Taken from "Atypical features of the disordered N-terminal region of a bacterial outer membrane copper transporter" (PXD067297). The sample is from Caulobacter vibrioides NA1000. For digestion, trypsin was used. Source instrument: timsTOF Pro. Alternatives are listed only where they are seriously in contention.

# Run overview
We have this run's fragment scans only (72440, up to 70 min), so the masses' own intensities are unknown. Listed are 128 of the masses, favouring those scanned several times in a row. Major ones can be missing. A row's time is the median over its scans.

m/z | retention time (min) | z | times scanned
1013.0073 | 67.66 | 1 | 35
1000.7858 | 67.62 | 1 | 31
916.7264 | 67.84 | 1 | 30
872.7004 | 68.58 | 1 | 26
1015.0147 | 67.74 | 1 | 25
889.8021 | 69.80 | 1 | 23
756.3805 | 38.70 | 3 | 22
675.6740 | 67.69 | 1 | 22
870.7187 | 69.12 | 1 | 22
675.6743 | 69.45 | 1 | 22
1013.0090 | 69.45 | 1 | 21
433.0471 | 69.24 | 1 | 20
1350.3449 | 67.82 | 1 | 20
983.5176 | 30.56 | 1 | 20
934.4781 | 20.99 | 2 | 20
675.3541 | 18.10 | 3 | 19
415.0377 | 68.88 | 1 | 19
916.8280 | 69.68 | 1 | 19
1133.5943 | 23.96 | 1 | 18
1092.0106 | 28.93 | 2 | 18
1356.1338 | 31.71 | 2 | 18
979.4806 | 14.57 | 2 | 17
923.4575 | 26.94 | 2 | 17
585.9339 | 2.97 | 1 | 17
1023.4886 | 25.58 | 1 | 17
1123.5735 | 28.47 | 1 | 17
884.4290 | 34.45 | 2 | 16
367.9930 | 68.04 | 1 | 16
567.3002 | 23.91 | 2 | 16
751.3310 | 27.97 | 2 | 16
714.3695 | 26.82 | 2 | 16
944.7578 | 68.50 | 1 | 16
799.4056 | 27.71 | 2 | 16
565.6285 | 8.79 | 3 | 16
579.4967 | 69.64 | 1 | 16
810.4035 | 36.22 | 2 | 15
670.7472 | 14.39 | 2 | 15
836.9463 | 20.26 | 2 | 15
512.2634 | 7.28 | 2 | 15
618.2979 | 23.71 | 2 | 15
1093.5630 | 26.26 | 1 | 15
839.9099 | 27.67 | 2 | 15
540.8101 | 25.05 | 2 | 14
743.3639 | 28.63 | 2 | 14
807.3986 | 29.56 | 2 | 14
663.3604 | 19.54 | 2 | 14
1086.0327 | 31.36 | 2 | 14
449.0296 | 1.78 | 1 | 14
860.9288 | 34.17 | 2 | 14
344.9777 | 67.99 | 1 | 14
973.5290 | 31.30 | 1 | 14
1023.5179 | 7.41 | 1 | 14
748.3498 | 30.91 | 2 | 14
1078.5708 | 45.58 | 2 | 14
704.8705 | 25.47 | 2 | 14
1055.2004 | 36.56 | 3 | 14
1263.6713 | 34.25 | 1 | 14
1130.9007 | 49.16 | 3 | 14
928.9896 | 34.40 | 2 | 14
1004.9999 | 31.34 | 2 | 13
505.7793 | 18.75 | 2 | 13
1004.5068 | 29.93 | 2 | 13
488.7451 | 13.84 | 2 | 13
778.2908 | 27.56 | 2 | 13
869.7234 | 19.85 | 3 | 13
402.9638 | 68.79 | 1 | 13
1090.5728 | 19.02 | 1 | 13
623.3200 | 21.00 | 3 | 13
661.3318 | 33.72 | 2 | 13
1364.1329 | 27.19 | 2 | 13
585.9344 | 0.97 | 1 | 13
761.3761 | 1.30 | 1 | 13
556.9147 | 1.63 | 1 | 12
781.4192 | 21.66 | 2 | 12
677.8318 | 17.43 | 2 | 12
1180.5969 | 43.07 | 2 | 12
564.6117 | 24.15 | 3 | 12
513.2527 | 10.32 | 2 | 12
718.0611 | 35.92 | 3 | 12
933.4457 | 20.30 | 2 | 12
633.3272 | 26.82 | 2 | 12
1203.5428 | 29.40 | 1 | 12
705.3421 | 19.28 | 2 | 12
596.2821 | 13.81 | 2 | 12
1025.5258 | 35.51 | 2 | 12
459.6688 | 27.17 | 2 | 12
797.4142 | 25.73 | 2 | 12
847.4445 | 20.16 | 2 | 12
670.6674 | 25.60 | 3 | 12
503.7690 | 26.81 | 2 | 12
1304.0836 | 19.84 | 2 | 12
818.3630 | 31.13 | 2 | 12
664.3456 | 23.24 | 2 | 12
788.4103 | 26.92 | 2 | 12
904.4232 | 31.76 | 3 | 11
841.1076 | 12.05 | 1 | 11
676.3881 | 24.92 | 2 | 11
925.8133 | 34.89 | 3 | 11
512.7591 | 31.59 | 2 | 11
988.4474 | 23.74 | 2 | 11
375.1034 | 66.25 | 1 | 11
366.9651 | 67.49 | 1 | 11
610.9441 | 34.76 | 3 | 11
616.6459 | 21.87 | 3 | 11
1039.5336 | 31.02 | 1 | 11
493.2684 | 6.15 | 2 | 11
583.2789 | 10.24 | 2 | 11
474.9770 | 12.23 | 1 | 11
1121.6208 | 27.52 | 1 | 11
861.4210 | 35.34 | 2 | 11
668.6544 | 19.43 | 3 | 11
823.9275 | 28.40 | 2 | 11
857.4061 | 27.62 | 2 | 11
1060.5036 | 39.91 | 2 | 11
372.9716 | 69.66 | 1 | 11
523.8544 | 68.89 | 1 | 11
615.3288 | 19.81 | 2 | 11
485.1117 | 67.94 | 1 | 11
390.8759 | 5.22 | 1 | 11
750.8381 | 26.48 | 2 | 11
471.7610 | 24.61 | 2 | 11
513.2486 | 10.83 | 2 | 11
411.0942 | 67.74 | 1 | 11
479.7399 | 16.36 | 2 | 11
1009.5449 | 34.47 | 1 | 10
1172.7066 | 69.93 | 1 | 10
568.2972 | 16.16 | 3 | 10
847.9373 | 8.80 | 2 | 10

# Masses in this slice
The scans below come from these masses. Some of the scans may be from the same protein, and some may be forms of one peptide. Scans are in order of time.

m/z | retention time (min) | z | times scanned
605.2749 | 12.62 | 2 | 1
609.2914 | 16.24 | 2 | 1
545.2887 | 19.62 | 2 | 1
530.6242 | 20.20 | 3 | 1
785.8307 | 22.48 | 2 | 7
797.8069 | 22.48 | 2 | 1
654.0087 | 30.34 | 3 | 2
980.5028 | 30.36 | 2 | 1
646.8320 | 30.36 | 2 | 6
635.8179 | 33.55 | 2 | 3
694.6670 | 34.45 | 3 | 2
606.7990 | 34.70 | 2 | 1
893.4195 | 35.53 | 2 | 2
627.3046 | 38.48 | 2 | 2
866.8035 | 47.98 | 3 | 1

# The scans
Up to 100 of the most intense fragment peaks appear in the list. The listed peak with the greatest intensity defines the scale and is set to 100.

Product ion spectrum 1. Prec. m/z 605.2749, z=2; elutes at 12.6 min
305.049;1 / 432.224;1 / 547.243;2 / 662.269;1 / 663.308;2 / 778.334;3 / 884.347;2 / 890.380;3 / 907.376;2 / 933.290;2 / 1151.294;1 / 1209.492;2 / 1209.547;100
Peak labels:
432.224 y4
547.243 y5
662.269 y6
663.308 b5
778.334 b6
890.380 y8
907.376 b7
1209.547 p
Assignment: YRIDDDQ(+0.98)AGR
Chance of being right: 90%

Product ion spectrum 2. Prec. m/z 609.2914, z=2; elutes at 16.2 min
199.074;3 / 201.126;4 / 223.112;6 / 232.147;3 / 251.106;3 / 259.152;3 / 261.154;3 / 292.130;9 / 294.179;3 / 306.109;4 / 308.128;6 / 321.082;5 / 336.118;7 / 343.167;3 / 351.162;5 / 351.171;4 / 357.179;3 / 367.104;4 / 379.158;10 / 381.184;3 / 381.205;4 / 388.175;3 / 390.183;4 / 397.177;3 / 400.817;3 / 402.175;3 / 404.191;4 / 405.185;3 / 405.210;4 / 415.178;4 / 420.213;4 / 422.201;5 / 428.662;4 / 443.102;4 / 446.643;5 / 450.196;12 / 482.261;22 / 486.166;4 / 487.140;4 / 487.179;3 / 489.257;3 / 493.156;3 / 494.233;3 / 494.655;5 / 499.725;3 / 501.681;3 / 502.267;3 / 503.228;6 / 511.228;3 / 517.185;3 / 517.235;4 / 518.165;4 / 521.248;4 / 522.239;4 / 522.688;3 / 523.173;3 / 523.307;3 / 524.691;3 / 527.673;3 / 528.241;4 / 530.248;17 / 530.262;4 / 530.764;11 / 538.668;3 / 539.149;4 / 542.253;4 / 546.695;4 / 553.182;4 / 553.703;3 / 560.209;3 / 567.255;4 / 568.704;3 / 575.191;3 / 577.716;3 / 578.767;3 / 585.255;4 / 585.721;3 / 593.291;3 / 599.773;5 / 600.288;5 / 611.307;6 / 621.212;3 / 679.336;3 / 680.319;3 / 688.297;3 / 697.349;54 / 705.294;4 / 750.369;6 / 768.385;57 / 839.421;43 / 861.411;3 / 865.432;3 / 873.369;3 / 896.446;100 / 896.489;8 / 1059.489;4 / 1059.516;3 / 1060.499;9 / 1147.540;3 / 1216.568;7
Peak labels:
292.130 int YGA
294.179 y2
351.162 a4
379.158 b4
420.213 y8++
422.201 a5
450.196 b5
482.261 y4
503.228 b6-H2O
521.248 y10-H2O++
530.262 y10++
593.291 y5-NH3
600.288 p-H2O++
679.336 y6-H2O
680.319 y6-NH3
697.349 y6
750.369 y7-H2O
768.385 y7
839.421 y8
896.446 y9
1059.516 y10
Assignment: ASYGAASQTSFK
Chance of being right: 99%

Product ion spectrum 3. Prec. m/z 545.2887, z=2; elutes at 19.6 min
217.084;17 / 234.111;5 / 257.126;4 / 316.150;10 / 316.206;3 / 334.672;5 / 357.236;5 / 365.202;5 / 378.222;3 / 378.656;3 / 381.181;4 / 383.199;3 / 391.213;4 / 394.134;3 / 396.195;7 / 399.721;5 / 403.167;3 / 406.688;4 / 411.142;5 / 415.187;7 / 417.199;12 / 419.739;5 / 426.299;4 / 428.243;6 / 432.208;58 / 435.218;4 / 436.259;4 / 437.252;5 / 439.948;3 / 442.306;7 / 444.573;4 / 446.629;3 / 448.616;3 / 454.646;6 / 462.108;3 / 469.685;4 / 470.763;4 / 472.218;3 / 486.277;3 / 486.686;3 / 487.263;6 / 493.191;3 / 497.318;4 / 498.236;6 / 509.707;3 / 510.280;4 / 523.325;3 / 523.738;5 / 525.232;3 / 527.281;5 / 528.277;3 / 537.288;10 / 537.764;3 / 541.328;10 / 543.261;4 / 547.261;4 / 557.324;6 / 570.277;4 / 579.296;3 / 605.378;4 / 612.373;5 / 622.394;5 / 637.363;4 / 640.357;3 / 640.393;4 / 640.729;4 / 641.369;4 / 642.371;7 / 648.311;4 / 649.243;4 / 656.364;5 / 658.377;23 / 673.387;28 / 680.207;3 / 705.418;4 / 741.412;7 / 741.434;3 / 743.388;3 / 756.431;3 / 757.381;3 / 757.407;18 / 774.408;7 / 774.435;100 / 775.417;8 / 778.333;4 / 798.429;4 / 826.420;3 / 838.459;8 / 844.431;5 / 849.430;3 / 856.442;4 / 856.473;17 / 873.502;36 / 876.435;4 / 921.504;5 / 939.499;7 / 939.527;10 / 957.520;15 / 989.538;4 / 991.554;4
Peak labels:
217.084 b2
234.111 y2
316.150 b3
378.222 b7++
415.187 y4-NH3
417.199 b4
419.739 b8-H2O++
432.208 y4
437.252 y8++
527.281 b5-H2O
656.364 y6-NH3
658.377 b6
673.387 y6
756.431 y7-H2O
757.407 y7-NH3
774.435 y7
838.459 b8-H2O
856.473 b8
873.502 y8
957.520 b9
Assignment: TDVTKLPTTN
Chance of being right: 99%

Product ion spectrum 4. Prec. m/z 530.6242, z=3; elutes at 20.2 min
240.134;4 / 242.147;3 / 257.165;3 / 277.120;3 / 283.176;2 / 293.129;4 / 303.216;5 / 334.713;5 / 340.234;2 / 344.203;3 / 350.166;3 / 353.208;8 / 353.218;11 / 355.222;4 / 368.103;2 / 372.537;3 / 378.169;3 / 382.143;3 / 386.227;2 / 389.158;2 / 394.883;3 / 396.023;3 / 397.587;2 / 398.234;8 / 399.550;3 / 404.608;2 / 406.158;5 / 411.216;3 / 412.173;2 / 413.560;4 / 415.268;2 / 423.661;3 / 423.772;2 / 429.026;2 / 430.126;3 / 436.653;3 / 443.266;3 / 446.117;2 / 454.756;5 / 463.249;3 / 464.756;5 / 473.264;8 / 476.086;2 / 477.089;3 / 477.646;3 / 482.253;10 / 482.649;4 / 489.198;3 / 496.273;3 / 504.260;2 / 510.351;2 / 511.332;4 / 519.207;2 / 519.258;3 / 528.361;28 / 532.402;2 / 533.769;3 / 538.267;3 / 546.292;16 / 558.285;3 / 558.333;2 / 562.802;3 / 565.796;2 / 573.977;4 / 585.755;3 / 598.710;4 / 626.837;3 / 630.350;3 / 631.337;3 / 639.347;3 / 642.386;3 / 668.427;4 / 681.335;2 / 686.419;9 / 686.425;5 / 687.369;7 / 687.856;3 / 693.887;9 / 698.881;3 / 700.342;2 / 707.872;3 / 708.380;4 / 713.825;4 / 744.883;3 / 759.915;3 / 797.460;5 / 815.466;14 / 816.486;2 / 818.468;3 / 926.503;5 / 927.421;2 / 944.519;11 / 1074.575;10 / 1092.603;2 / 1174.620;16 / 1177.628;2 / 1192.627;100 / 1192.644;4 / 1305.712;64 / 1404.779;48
Peak labels:
257.165 a3
303.216 y2
334.713 y6-H2O++
398.234 b4
406.158 int FEE
482.253 b5-NH3
510.351 y4-H2O
511.332 y4-NH3
528.361 y4
546.292 y9++
668.427 y6-H2O
686.425 y6
693.887 y12-H2O++
759.915 y13++
797.460 y7-H2O
815.466 y7
926.503 y8-H2O
944.519 y8
1174.620 y10-H2O
1192.627 y10
1305.712 y11
1404.779 y12
Assignment: ANVLTFEEGTPKRK
Chance of being right: 99%

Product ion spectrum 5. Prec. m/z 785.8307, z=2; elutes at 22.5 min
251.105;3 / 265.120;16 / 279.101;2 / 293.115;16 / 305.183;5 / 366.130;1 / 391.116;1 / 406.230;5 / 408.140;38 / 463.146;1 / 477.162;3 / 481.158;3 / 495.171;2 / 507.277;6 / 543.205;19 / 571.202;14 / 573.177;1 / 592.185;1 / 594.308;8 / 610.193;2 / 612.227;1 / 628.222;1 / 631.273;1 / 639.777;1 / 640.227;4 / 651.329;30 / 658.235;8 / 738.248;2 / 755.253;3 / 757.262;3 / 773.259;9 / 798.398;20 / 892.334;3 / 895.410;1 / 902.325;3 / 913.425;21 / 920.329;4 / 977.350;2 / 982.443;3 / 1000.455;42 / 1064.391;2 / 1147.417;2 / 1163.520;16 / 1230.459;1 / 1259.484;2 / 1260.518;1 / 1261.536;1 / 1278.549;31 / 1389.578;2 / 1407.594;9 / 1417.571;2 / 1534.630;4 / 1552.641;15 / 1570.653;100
Peak labels:
251.105 int YS
265.120 a2
293.115 b2
305.183 y3
366.130 int DYS
406.230 y4
408.140 b3
481.158 int DYSD
495.171 int EDYS
507.277 y5
543.205 a4
571.202 b4
594.308 y6
639.777 y12++
640.227 b5-H2O
651.329 y7
658.235 b5
755.253 b6-H2O
773.259 b6
798.398 y8
892.334 a7
895.410 y9-H2O
902.325 b7-H2O
913.425 y9
920.329 b7
977.350 b8
982.443 y10-H2O
1000.455 y10
1064.391 b9
1147.417 b10-H2O
1163.520 y11
1278.549 y12
1389.578 y13-H2O
1407.594 y13
1570.653 p
Assignment: YEDYSDFGSTTTGK
Chance of being right: 99%

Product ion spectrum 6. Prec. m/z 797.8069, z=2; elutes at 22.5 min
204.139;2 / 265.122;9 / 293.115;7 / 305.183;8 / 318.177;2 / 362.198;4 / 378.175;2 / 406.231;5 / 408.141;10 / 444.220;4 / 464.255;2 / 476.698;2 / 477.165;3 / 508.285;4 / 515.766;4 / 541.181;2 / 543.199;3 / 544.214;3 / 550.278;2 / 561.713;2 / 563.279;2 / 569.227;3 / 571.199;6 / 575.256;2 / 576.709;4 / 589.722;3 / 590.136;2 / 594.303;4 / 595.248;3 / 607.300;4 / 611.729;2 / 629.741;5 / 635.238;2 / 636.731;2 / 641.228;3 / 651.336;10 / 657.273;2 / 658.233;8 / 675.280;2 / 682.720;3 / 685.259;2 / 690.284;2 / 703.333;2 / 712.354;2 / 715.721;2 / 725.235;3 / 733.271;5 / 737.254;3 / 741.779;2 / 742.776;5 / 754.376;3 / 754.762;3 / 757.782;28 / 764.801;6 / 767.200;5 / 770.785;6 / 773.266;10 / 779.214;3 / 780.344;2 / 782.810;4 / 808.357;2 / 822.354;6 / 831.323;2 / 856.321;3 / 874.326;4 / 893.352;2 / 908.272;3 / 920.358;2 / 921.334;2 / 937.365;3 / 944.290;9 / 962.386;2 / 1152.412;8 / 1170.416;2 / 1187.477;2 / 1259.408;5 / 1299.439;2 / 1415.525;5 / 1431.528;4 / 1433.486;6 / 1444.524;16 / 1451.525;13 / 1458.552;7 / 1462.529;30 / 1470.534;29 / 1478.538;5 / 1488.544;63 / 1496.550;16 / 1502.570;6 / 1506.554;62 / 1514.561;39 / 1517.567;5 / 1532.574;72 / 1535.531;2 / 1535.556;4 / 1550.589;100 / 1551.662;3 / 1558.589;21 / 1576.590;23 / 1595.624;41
Peak labels: nothing assigned
Assignment: unknown

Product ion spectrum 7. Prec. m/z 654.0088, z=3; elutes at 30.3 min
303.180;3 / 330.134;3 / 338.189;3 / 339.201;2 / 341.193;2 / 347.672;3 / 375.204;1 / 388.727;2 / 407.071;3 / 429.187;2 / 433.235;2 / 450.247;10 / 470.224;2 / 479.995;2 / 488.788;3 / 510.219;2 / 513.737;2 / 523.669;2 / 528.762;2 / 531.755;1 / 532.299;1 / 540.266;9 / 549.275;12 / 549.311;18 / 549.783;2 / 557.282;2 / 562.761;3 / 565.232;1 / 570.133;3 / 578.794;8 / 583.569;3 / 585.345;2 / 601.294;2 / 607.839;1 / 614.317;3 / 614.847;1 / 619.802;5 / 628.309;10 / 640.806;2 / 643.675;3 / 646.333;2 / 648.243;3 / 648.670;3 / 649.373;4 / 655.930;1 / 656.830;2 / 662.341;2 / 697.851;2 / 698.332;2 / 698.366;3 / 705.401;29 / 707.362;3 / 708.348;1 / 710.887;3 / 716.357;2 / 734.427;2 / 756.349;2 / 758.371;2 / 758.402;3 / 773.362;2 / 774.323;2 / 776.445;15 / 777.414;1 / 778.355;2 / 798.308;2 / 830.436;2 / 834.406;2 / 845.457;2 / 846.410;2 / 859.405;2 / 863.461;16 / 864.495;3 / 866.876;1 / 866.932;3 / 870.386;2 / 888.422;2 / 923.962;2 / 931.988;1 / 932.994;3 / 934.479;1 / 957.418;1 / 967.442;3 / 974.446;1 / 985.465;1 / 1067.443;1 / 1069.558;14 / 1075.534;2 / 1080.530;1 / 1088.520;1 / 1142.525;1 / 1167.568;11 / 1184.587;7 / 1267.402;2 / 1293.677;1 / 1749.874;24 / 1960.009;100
Peak labels:
303.180 y2
375.204 int VFQ
388.727 y7++
450.247 y3
488.788 y9++
540.266 b5
549.275 b10++
549.311 y4
619.802 b12-NH3++
628.309 b12++
656.830 b13++
697.851 b14-NH3++
705.401 y6
710.887 y13++
776.445 y7
845.457 y8-H2O
863.461 y8
866.932 y16-NH3++
931.988 y17++
967.442 b9-NH3
1080.530 b10-NH3
1167.568 b11-NH3
1184.587 b11
1749.874 y16
1960.009 p
Assignment: PLEAEKSDNLSAGVVFQR
Chance of being right: 99%

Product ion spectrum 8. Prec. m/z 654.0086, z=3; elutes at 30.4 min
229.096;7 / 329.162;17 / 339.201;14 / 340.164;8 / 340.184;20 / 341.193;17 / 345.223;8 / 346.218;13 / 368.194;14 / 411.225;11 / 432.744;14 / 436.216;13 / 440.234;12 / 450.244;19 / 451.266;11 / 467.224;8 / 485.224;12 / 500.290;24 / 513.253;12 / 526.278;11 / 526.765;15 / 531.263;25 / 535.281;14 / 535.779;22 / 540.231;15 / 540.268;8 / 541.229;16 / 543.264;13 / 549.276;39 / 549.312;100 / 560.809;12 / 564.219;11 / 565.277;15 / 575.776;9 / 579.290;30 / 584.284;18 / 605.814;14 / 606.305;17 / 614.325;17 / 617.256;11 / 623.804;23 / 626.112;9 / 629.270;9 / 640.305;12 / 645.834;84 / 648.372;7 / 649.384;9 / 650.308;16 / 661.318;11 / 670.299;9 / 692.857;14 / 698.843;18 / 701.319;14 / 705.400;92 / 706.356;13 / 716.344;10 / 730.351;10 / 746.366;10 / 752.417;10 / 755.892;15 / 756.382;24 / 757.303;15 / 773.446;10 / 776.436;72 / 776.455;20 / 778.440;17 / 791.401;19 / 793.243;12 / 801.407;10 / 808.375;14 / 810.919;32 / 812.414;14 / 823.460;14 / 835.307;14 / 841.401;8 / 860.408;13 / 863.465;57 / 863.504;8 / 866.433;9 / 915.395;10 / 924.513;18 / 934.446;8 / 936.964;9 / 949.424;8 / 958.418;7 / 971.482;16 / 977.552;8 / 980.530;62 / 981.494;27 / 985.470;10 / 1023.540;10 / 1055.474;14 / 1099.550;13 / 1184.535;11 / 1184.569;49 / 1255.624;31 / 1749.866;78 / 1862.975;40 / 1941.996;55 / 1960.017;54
Same precursor as scan 7 and at about the same time. Recurring here: that scan's b10++, b11, y3, y4, y6, y7, y8 and y16.
Peak labels:
340.184 b3
411.225 b4
450.244 y3
540.268 b5
549.276 b10++
549.312 y4
584.284 b11-NH3++
648.372 y5
705.400 y6
706.356 b14++
755.892 b15++
776.436 y7
810.919 y15++
863.465 y8
866.433 y16-H2O++
1184.569 b11
1255.624 b12
1749.866 y16
1862.975 y17
1960.017 p
Assignment: PLEAEKSDNLSAGVVFQR
Chance of being right: 99%

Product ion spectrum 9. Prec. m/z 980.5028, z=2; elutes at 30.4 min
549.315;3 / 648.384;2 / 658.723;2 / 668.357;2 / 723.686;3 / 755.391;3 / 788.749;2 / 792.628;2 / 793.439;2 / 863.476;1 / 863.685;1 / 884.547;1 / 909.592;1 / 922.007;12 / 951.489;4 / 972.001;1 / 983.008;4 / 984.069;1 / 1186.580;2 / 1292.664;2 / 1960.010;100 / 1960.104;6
The same neutral mass as scan 8, in a different charge state and at about the same time. The peaks in common include scan 8's y4, y5 and y8.
Peak labels:
549.315 y4
648.384 y5
668.357 b6
755.391 b7
863.476 y8
972.001 p-NH3++
1292.664 y12
1960.010 p
Assignment: PLEAEKSDNLSAGVVFQR
Chance of being right: 90%

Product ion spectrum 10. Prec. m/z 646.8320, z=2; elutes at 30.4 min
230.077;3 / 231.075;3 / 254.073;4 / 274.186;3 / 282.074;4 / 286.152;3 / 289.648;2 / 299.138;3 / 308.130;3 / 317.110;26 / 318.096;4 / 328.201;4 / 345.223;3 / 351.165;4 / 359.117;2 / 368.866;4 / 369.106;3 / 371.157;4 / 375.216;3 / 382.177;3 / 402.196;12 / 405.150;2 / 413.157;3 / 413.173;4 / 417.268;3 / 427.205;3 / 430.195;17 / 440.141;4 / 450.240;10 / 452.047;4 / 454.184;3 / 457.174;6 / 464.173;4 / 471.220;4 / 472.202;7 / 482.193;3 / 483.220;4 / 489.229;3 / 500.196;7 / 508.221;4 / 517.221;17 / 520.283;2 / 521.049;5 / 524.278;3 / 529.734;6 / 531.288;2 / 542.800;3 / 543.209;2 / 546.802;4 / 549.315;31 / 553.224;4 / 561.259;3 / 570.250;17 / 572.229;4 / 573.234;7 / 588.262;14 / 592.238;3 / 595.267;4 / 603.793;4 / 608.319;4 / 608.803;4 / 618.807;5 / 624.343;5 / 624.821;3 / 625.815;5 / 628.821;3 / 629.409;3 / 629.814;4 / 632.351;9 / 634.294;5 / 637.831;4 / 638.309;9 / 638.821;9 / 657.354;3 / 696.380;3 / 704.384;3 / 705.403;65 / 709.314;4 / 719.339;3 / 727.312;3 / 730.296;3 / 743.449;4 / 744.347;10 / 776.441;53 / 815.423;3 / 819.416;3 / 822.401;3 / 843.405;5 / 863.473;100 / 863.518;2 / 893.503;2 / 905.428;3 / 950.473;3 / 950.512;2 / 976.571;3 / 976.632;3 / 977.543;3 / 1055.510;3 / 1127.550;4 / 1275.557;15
Compared with scan 8, the neutral mass is about 667.35 Da lighter. The peaks in common include that scan's y3, y4, y6, y7 and y8. Shifted by that mass: that scan's b11 to 517.221 (b5 here), b12 to 588.262 (b6 here).
Peak labels:
230.077 int DN
286.152 y2-NH3
317.110 b3
402.196 a4
413.173 b4-NH3
430.195 b4
450.240 y3
489.229 a5
500.196 b5-NH3
517.221 b5
549.315 y4
570.250 b6-H2O
588.262 b6
637.831 p-H2O++
638.309 p-NH3++
705.403 y6
727.312 b8-NH3
744.347 b8
776.441 y7
815.423 a9
843.405 b9
863.473 y8
976.571 y9
Assignment: SDNLSAGVVFQR
Chance of being right: 99%

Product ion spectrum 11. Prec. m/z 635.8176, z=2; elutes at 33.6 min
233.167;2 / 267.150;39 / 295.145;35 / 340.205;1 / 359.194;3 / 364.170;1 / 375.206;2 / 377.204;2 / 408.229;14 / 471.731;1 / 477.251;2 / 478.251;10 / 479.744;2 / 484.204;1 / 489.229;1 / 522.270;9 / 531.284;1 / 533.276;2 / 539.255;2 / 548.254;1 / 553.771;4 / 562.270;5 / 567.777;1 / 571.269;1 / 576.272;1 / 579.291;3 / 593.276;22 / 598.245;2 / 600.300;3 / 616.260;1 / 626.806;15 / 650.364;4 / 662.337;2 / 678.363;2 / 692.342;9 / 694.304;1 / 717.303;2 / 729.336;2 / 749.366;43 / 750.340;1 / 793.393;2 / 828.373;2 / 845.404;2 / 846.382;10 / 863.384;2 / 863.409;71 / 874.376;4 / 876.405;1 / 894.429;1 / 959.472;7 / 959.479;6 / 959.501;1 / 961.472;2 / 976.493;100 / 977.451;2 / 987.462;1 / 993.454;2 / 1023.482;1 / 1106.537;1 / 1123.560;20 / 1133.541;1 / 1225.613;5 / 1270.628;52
Peak labels:
267.150 a2
295.145 b2
359.194 y3-H2O
377.204 y3
408.229 b3
478.251 y4
479.744 y9-H2O++
522.270 b4
553.771 y10-NH3++
562.270 b5-NH3
579.291 b5
593.276 y5
626.806 p-H2O++
650.364 a6
678.363 b6
692.342 y6
749.366 y7
793.393 b7
845.404 y8-H2O
846.382 y8-NH3
863.409 y8
894.429 b8
959.472 y9-NH3
976.493 y9
1023.482 b9
1123.560 y10
1270.628 p
Assignment: FFLNGVDTETK
Chance of being right: 99%

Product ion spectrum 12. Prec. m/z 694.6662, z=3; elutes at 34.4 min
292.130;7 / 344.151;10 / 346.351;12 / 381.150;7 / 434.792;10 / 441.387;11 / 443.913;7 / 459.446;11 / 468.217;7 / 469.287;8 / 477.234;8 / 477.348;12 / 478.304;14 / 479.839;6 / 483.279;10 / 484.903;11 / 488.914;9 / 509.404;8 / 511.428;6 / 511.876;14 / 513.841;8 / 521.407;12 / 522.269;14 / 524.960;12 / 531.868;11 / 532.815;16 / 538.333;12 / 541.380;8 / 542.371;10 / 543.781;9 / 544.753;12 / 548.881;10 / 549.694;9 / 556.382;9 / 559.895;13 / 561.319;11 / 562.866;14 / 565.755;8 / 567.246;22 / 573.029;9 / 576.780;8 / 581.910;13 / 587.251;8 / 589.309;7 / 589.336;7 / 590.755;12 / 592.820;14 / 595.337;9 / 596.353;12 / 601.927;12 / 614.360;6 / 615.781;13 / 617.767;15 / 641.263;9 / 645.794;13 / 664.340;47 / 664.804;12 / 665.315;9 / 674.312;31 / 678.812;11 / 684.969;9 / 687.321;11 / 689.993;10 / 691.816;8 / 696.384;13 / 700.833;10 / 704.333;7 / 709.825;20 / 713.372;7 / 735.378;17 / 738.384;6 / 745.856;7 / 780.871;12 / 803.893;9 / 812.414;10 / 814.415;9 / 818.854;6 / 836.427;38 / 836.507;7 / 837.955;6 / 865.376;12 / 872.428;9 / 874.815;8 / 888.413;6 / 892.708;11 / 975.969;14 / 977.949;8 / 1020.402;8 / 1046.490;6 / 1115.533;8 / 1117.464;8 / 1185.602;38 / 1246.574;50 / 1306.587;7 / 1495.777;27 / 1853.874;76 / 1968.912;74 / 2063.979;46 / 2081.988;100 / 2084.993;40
Peak labels:
344.151 b3
477.234 int FDLT
522.269 y4
567.246 b10++
664.340 y6
665.315 b12-H2O++
674.312 b12++
700.833 b13-H2O++
709.825 b13++
735.378 y7
780.871 b15++
803.893 y15-NH3++
812.414 y15++
836.427 y8
1246.574 b11
1495.777 y14
1853.874 y17
1968.912 y18
2081.988 p
Assignment: IDDDQAGRFDLTAAANFNK
Chance of being right: 99%

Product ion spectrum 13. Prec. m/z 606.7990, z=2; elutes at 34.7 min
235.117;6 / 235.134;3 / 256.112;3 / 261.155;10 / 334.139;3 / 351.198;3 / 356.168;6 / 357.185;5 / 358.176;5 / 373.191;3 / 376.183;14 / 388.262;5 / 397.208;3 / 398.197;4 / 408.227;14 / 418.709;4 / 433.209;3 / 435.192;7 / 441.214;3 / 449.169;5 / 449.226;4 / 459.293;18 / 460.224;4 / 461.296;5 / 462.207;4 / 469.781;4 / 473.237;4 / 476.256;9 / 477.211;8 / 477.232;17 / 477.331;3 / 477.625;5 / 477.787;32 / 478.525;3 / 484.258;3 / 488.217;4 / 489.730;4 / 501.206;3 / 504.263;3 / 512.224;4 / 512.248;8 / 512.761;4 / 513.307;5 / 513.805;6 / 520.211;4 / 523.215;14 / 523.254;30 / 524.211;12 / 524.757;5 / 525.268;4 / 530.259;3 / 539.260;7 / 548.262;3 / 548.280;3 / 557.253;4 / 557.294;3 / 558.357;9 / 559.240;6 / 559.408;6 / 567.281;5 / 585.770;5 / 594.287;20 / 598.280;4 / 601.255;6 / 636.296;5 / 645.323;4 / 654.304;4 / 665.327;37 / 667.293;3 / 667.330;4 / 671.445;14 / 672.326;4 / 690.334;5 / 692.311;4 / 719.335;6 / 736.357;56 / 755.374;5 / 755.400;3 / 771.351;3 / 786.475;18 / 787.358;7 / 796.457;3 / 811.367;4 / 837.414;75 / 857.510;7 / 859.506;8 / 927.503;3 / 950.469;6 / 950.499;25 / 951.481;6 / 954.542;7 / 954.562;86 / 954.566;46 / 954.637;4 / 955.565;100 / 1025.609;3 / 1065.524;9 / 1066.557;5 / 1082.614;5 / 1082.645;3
Peak labels:
261.155 y2
334.139 int AN(+0.98)F
358.176 b3-H2O
376.183 b3
408.227 y3
477.232 b4
523.254 y4
524.757 y10-NH3++
530.259 b5-H2O
548.280 b5
594.287 y5
598.280 p-NH3++
665.327 y6
672.326 b7-H2O
690.334 b7
719.335 y7-NH3
736.357 y7
787.358 b8-H2O
837.414 y8
950.499 y9
1065.524 y10
Assignment: FDLTAAAN(+0.98)FNK
Chance of being right: 99%

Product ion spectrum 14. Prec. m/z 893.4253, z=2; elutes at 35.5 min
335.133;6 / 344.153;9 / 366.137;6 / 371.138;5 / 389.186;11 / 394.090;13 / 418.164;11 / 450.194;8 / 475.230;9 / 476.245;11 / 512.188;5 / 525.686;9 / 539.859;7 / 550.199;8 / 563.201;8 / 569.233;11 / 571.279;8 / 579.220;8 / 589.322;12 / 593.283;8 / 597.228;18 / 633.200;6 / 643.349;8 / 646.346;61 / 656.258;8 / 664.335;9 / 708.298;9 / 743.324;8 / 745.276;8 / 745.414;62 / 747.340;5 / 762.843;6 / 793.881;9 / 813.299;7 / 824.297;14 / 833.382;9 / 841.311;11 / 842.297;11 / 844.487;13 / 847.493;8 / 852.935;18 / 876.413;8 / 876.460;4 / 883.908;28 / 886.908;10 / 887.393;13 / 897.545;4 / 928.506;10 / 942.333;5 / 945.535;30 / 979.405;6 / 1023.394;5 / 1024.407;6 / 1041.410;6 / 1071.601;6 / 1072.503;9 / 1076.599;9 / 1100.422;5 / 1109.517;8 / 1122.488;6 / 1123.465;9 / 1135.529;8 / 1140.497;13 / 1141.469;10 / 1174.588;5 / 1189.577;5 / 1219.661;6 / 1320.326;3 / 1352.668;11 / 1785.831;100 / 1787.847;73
Peak labels:
476.245 y4
569.233 a6
579.220 b6-H2O
589.322 y5
597.228 b6
646.346 y6
745.414 y7
813.299 a8
841.311 b8
844.487 y8
928.506 y9-NH3
942.333 b9
945.535 y9
1023.394 b10-H2O
1024.407 b10-NH3
1041.410 b10
1122.488 b11-H2O
1123.465 b11-NH3
1140.497 b11
1189.577 y11
1352.668 y12
1785.831 p
Assignment: SGGMTYDQ(+0.98)TVVGLDVSR
Chance of being right: 85%

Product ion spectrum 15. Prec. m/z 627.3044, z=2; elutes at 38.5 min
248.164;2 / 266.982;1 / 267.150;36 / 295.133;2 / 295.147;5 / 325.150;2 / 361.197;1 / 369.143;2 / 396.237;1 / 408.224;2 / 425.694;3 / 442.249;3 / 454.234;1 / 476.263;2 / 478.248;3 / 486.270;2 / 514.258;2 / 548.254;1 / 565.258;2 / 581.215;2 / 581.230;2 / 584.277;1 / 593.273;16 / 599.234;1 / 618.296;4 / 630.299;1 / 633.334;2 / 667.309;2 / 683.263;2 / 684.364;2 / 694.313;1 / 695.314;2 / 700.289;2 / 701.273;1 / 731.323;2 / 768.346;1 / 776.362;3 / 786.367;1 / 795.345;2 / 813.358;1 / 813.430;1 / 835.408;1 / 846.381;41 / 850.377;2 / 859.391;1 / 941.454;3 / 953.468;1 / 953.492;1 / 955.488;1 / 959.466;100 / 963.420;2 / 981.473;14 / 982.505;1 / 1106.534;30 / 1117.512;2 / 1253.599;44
Relative to scan 11, this peptide measures about 17.03 Da lighter. The peaks in common include scan 11's b2, b3, y4 and y5. Moved by the same mass: scan 11's b7 to 776.362, y8 to 846.381, y9 to 959.466, y10 to 1106.534.
Peak labels:
248.164 y2
267.150 a2
295.147 b2
408.224 b3
478.248 y4
593.273 y5
618.296 p-H2O++
776.362 b7
846.381 y8
859.391 b8-H2O
941.454 y9-H2O
959.466 y9
1106.534 y10
1253.599 p
Assignment: FFLN(-17.03)GVDTETK
Chance of being right: 70%

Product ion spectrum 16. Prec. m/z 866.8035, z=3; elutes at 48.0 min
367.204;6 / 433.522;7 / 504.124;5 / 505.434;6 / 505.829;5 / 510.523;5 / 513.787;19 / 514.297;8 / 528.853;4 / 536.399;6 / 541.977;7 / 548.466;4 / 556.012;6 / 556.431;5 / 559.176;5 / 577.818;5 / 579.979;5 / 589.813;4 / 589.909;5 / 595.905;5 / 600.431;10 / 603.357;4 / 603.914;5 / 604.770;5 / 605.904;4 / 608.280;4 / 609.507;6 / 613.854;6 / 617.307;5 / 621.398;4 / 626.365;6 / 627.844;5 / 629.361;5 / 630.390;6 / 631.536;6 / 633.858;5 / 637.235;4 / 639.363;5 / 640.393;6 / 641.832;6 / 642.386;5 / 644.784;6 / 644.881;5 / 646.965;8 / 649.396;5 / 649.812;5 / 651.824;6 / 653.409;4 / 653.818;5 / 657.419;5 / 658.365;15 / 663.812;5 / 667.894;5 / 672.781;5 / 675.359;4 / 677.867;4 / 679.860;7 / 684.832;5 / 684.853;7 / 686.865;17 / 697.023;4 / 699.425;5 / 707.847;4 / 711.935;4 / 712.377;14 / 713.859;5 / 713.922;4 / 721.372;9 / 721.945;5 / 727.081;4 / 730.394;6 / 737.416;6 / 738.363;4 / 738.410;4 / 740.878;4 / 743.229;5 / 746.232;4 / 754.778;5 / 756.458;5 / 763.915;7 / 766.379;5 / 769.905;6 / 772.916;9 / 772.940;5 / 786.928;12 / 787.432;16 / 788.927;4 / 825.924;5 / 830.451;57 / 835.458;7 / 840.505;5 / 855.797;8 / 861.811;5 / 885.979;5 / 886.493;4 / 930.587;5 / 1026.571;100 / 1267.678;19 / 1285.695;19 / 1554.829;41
Peak labels:
367.204 y6++
513.787 y9++
613.854 y11++
658.365 b6
677.867 b13-H2O++
686.865 b13++
721.372 b14-H2O++
730.394 b14++
737.416 b7-H2O
738.410 b7-NH3
786.928 b15++
787.432 b15++ 13C
830.451 y7
835.458 b16++
1026.571 y9
1267.678 b12-H2O
1285.695 b12
1554.829 b15-H2O
Assignment: TDVTKLPTTNTLSSLPVPPSLFNR
Chance of being right: 45%
Runners-up: TDVTKLPTTNTISSLPVPPSLFNR, probability 45%
I/L variants: identical fragment masses.

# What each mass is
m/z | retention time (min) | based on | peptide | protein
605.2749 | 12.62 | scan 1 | YRIDDDQ(+0.98)AGR | TonB-dependent outer membrane receptor (A0A0H3C848)
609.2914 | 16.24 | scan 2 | ASYGAASQTSFK | TonB-dependent outer membrane receptor (A0A0H3C848)
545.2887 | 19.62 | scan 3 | TDVTKLPTTN | TonB-dependent outer membrane receptor (A0A0H3C848)
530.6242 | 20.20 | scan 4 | ANVLTFEEGTPKRK | TonB-dependent outer membrane receptor (A0A0H3C848)
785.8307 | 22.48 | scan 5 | YEDYSDFGSTTTGK | TonB-dependent outer membrane receptor (A0A0H3C848)
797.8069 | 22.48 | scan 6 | unknown | -
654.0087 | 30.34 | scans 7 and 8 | PLEAEKSDNLSAGVVFQR | TonB-dependent outer membrane receptor (A0A0H3C848)
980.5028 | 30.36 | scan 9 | PLEAEKSDNLSAGVVFQR | TonB-dependent outer membrane receptor (A0A0H3C848)
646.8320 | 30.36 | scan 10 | SDNLSAGVVFQR | TonB-dependent outer membrane receptor (A0A0H3C848)
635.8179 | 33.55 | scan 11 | FFLNGVDTETK | TonB-dependent outer membrane receptor (A0A0H3C848)
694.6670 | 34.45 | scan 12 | IDDDQAGRFDLTAAANFNK | TonB-dependent outer membrane receptor (A0A0H3C848)
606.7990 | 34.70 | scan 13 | FDLTAAAN(+0.98)FNK | TonB-dependent outer membrane receptor (A0A0H3C848)
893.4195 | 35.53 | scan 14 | SGGMTYDQ(+0.98)TVVGLDVSR | TonB-dependent outer membrane receptor (A0A0H3C848)
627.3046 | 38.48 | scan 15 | FFLN(-17.03)GVDTETK (uncertain) | TonB-dependent outer membrane receptor (A0A0H3C848), if the peptide is right
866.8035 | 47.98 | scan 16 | TDVTKLPTTNTLSSLPVPPSLFNR (I or L uncertain) | TonB-dependent outer membrane receptor (A0A0H3C848)

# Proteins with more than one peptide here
- Scans 1, 2, 3, 4, 5, 7, 8, 9, 10, 11, 12, 13, 14 and 16: 12 peptides of TonB-dependent outer membrane receptor (CCNA_01738, A0A0H3C848). These scans cover residues 364-392, 478-491, 558-575, 626-636 and 644-702 of its 809 residues. Scan 15 may belong here too.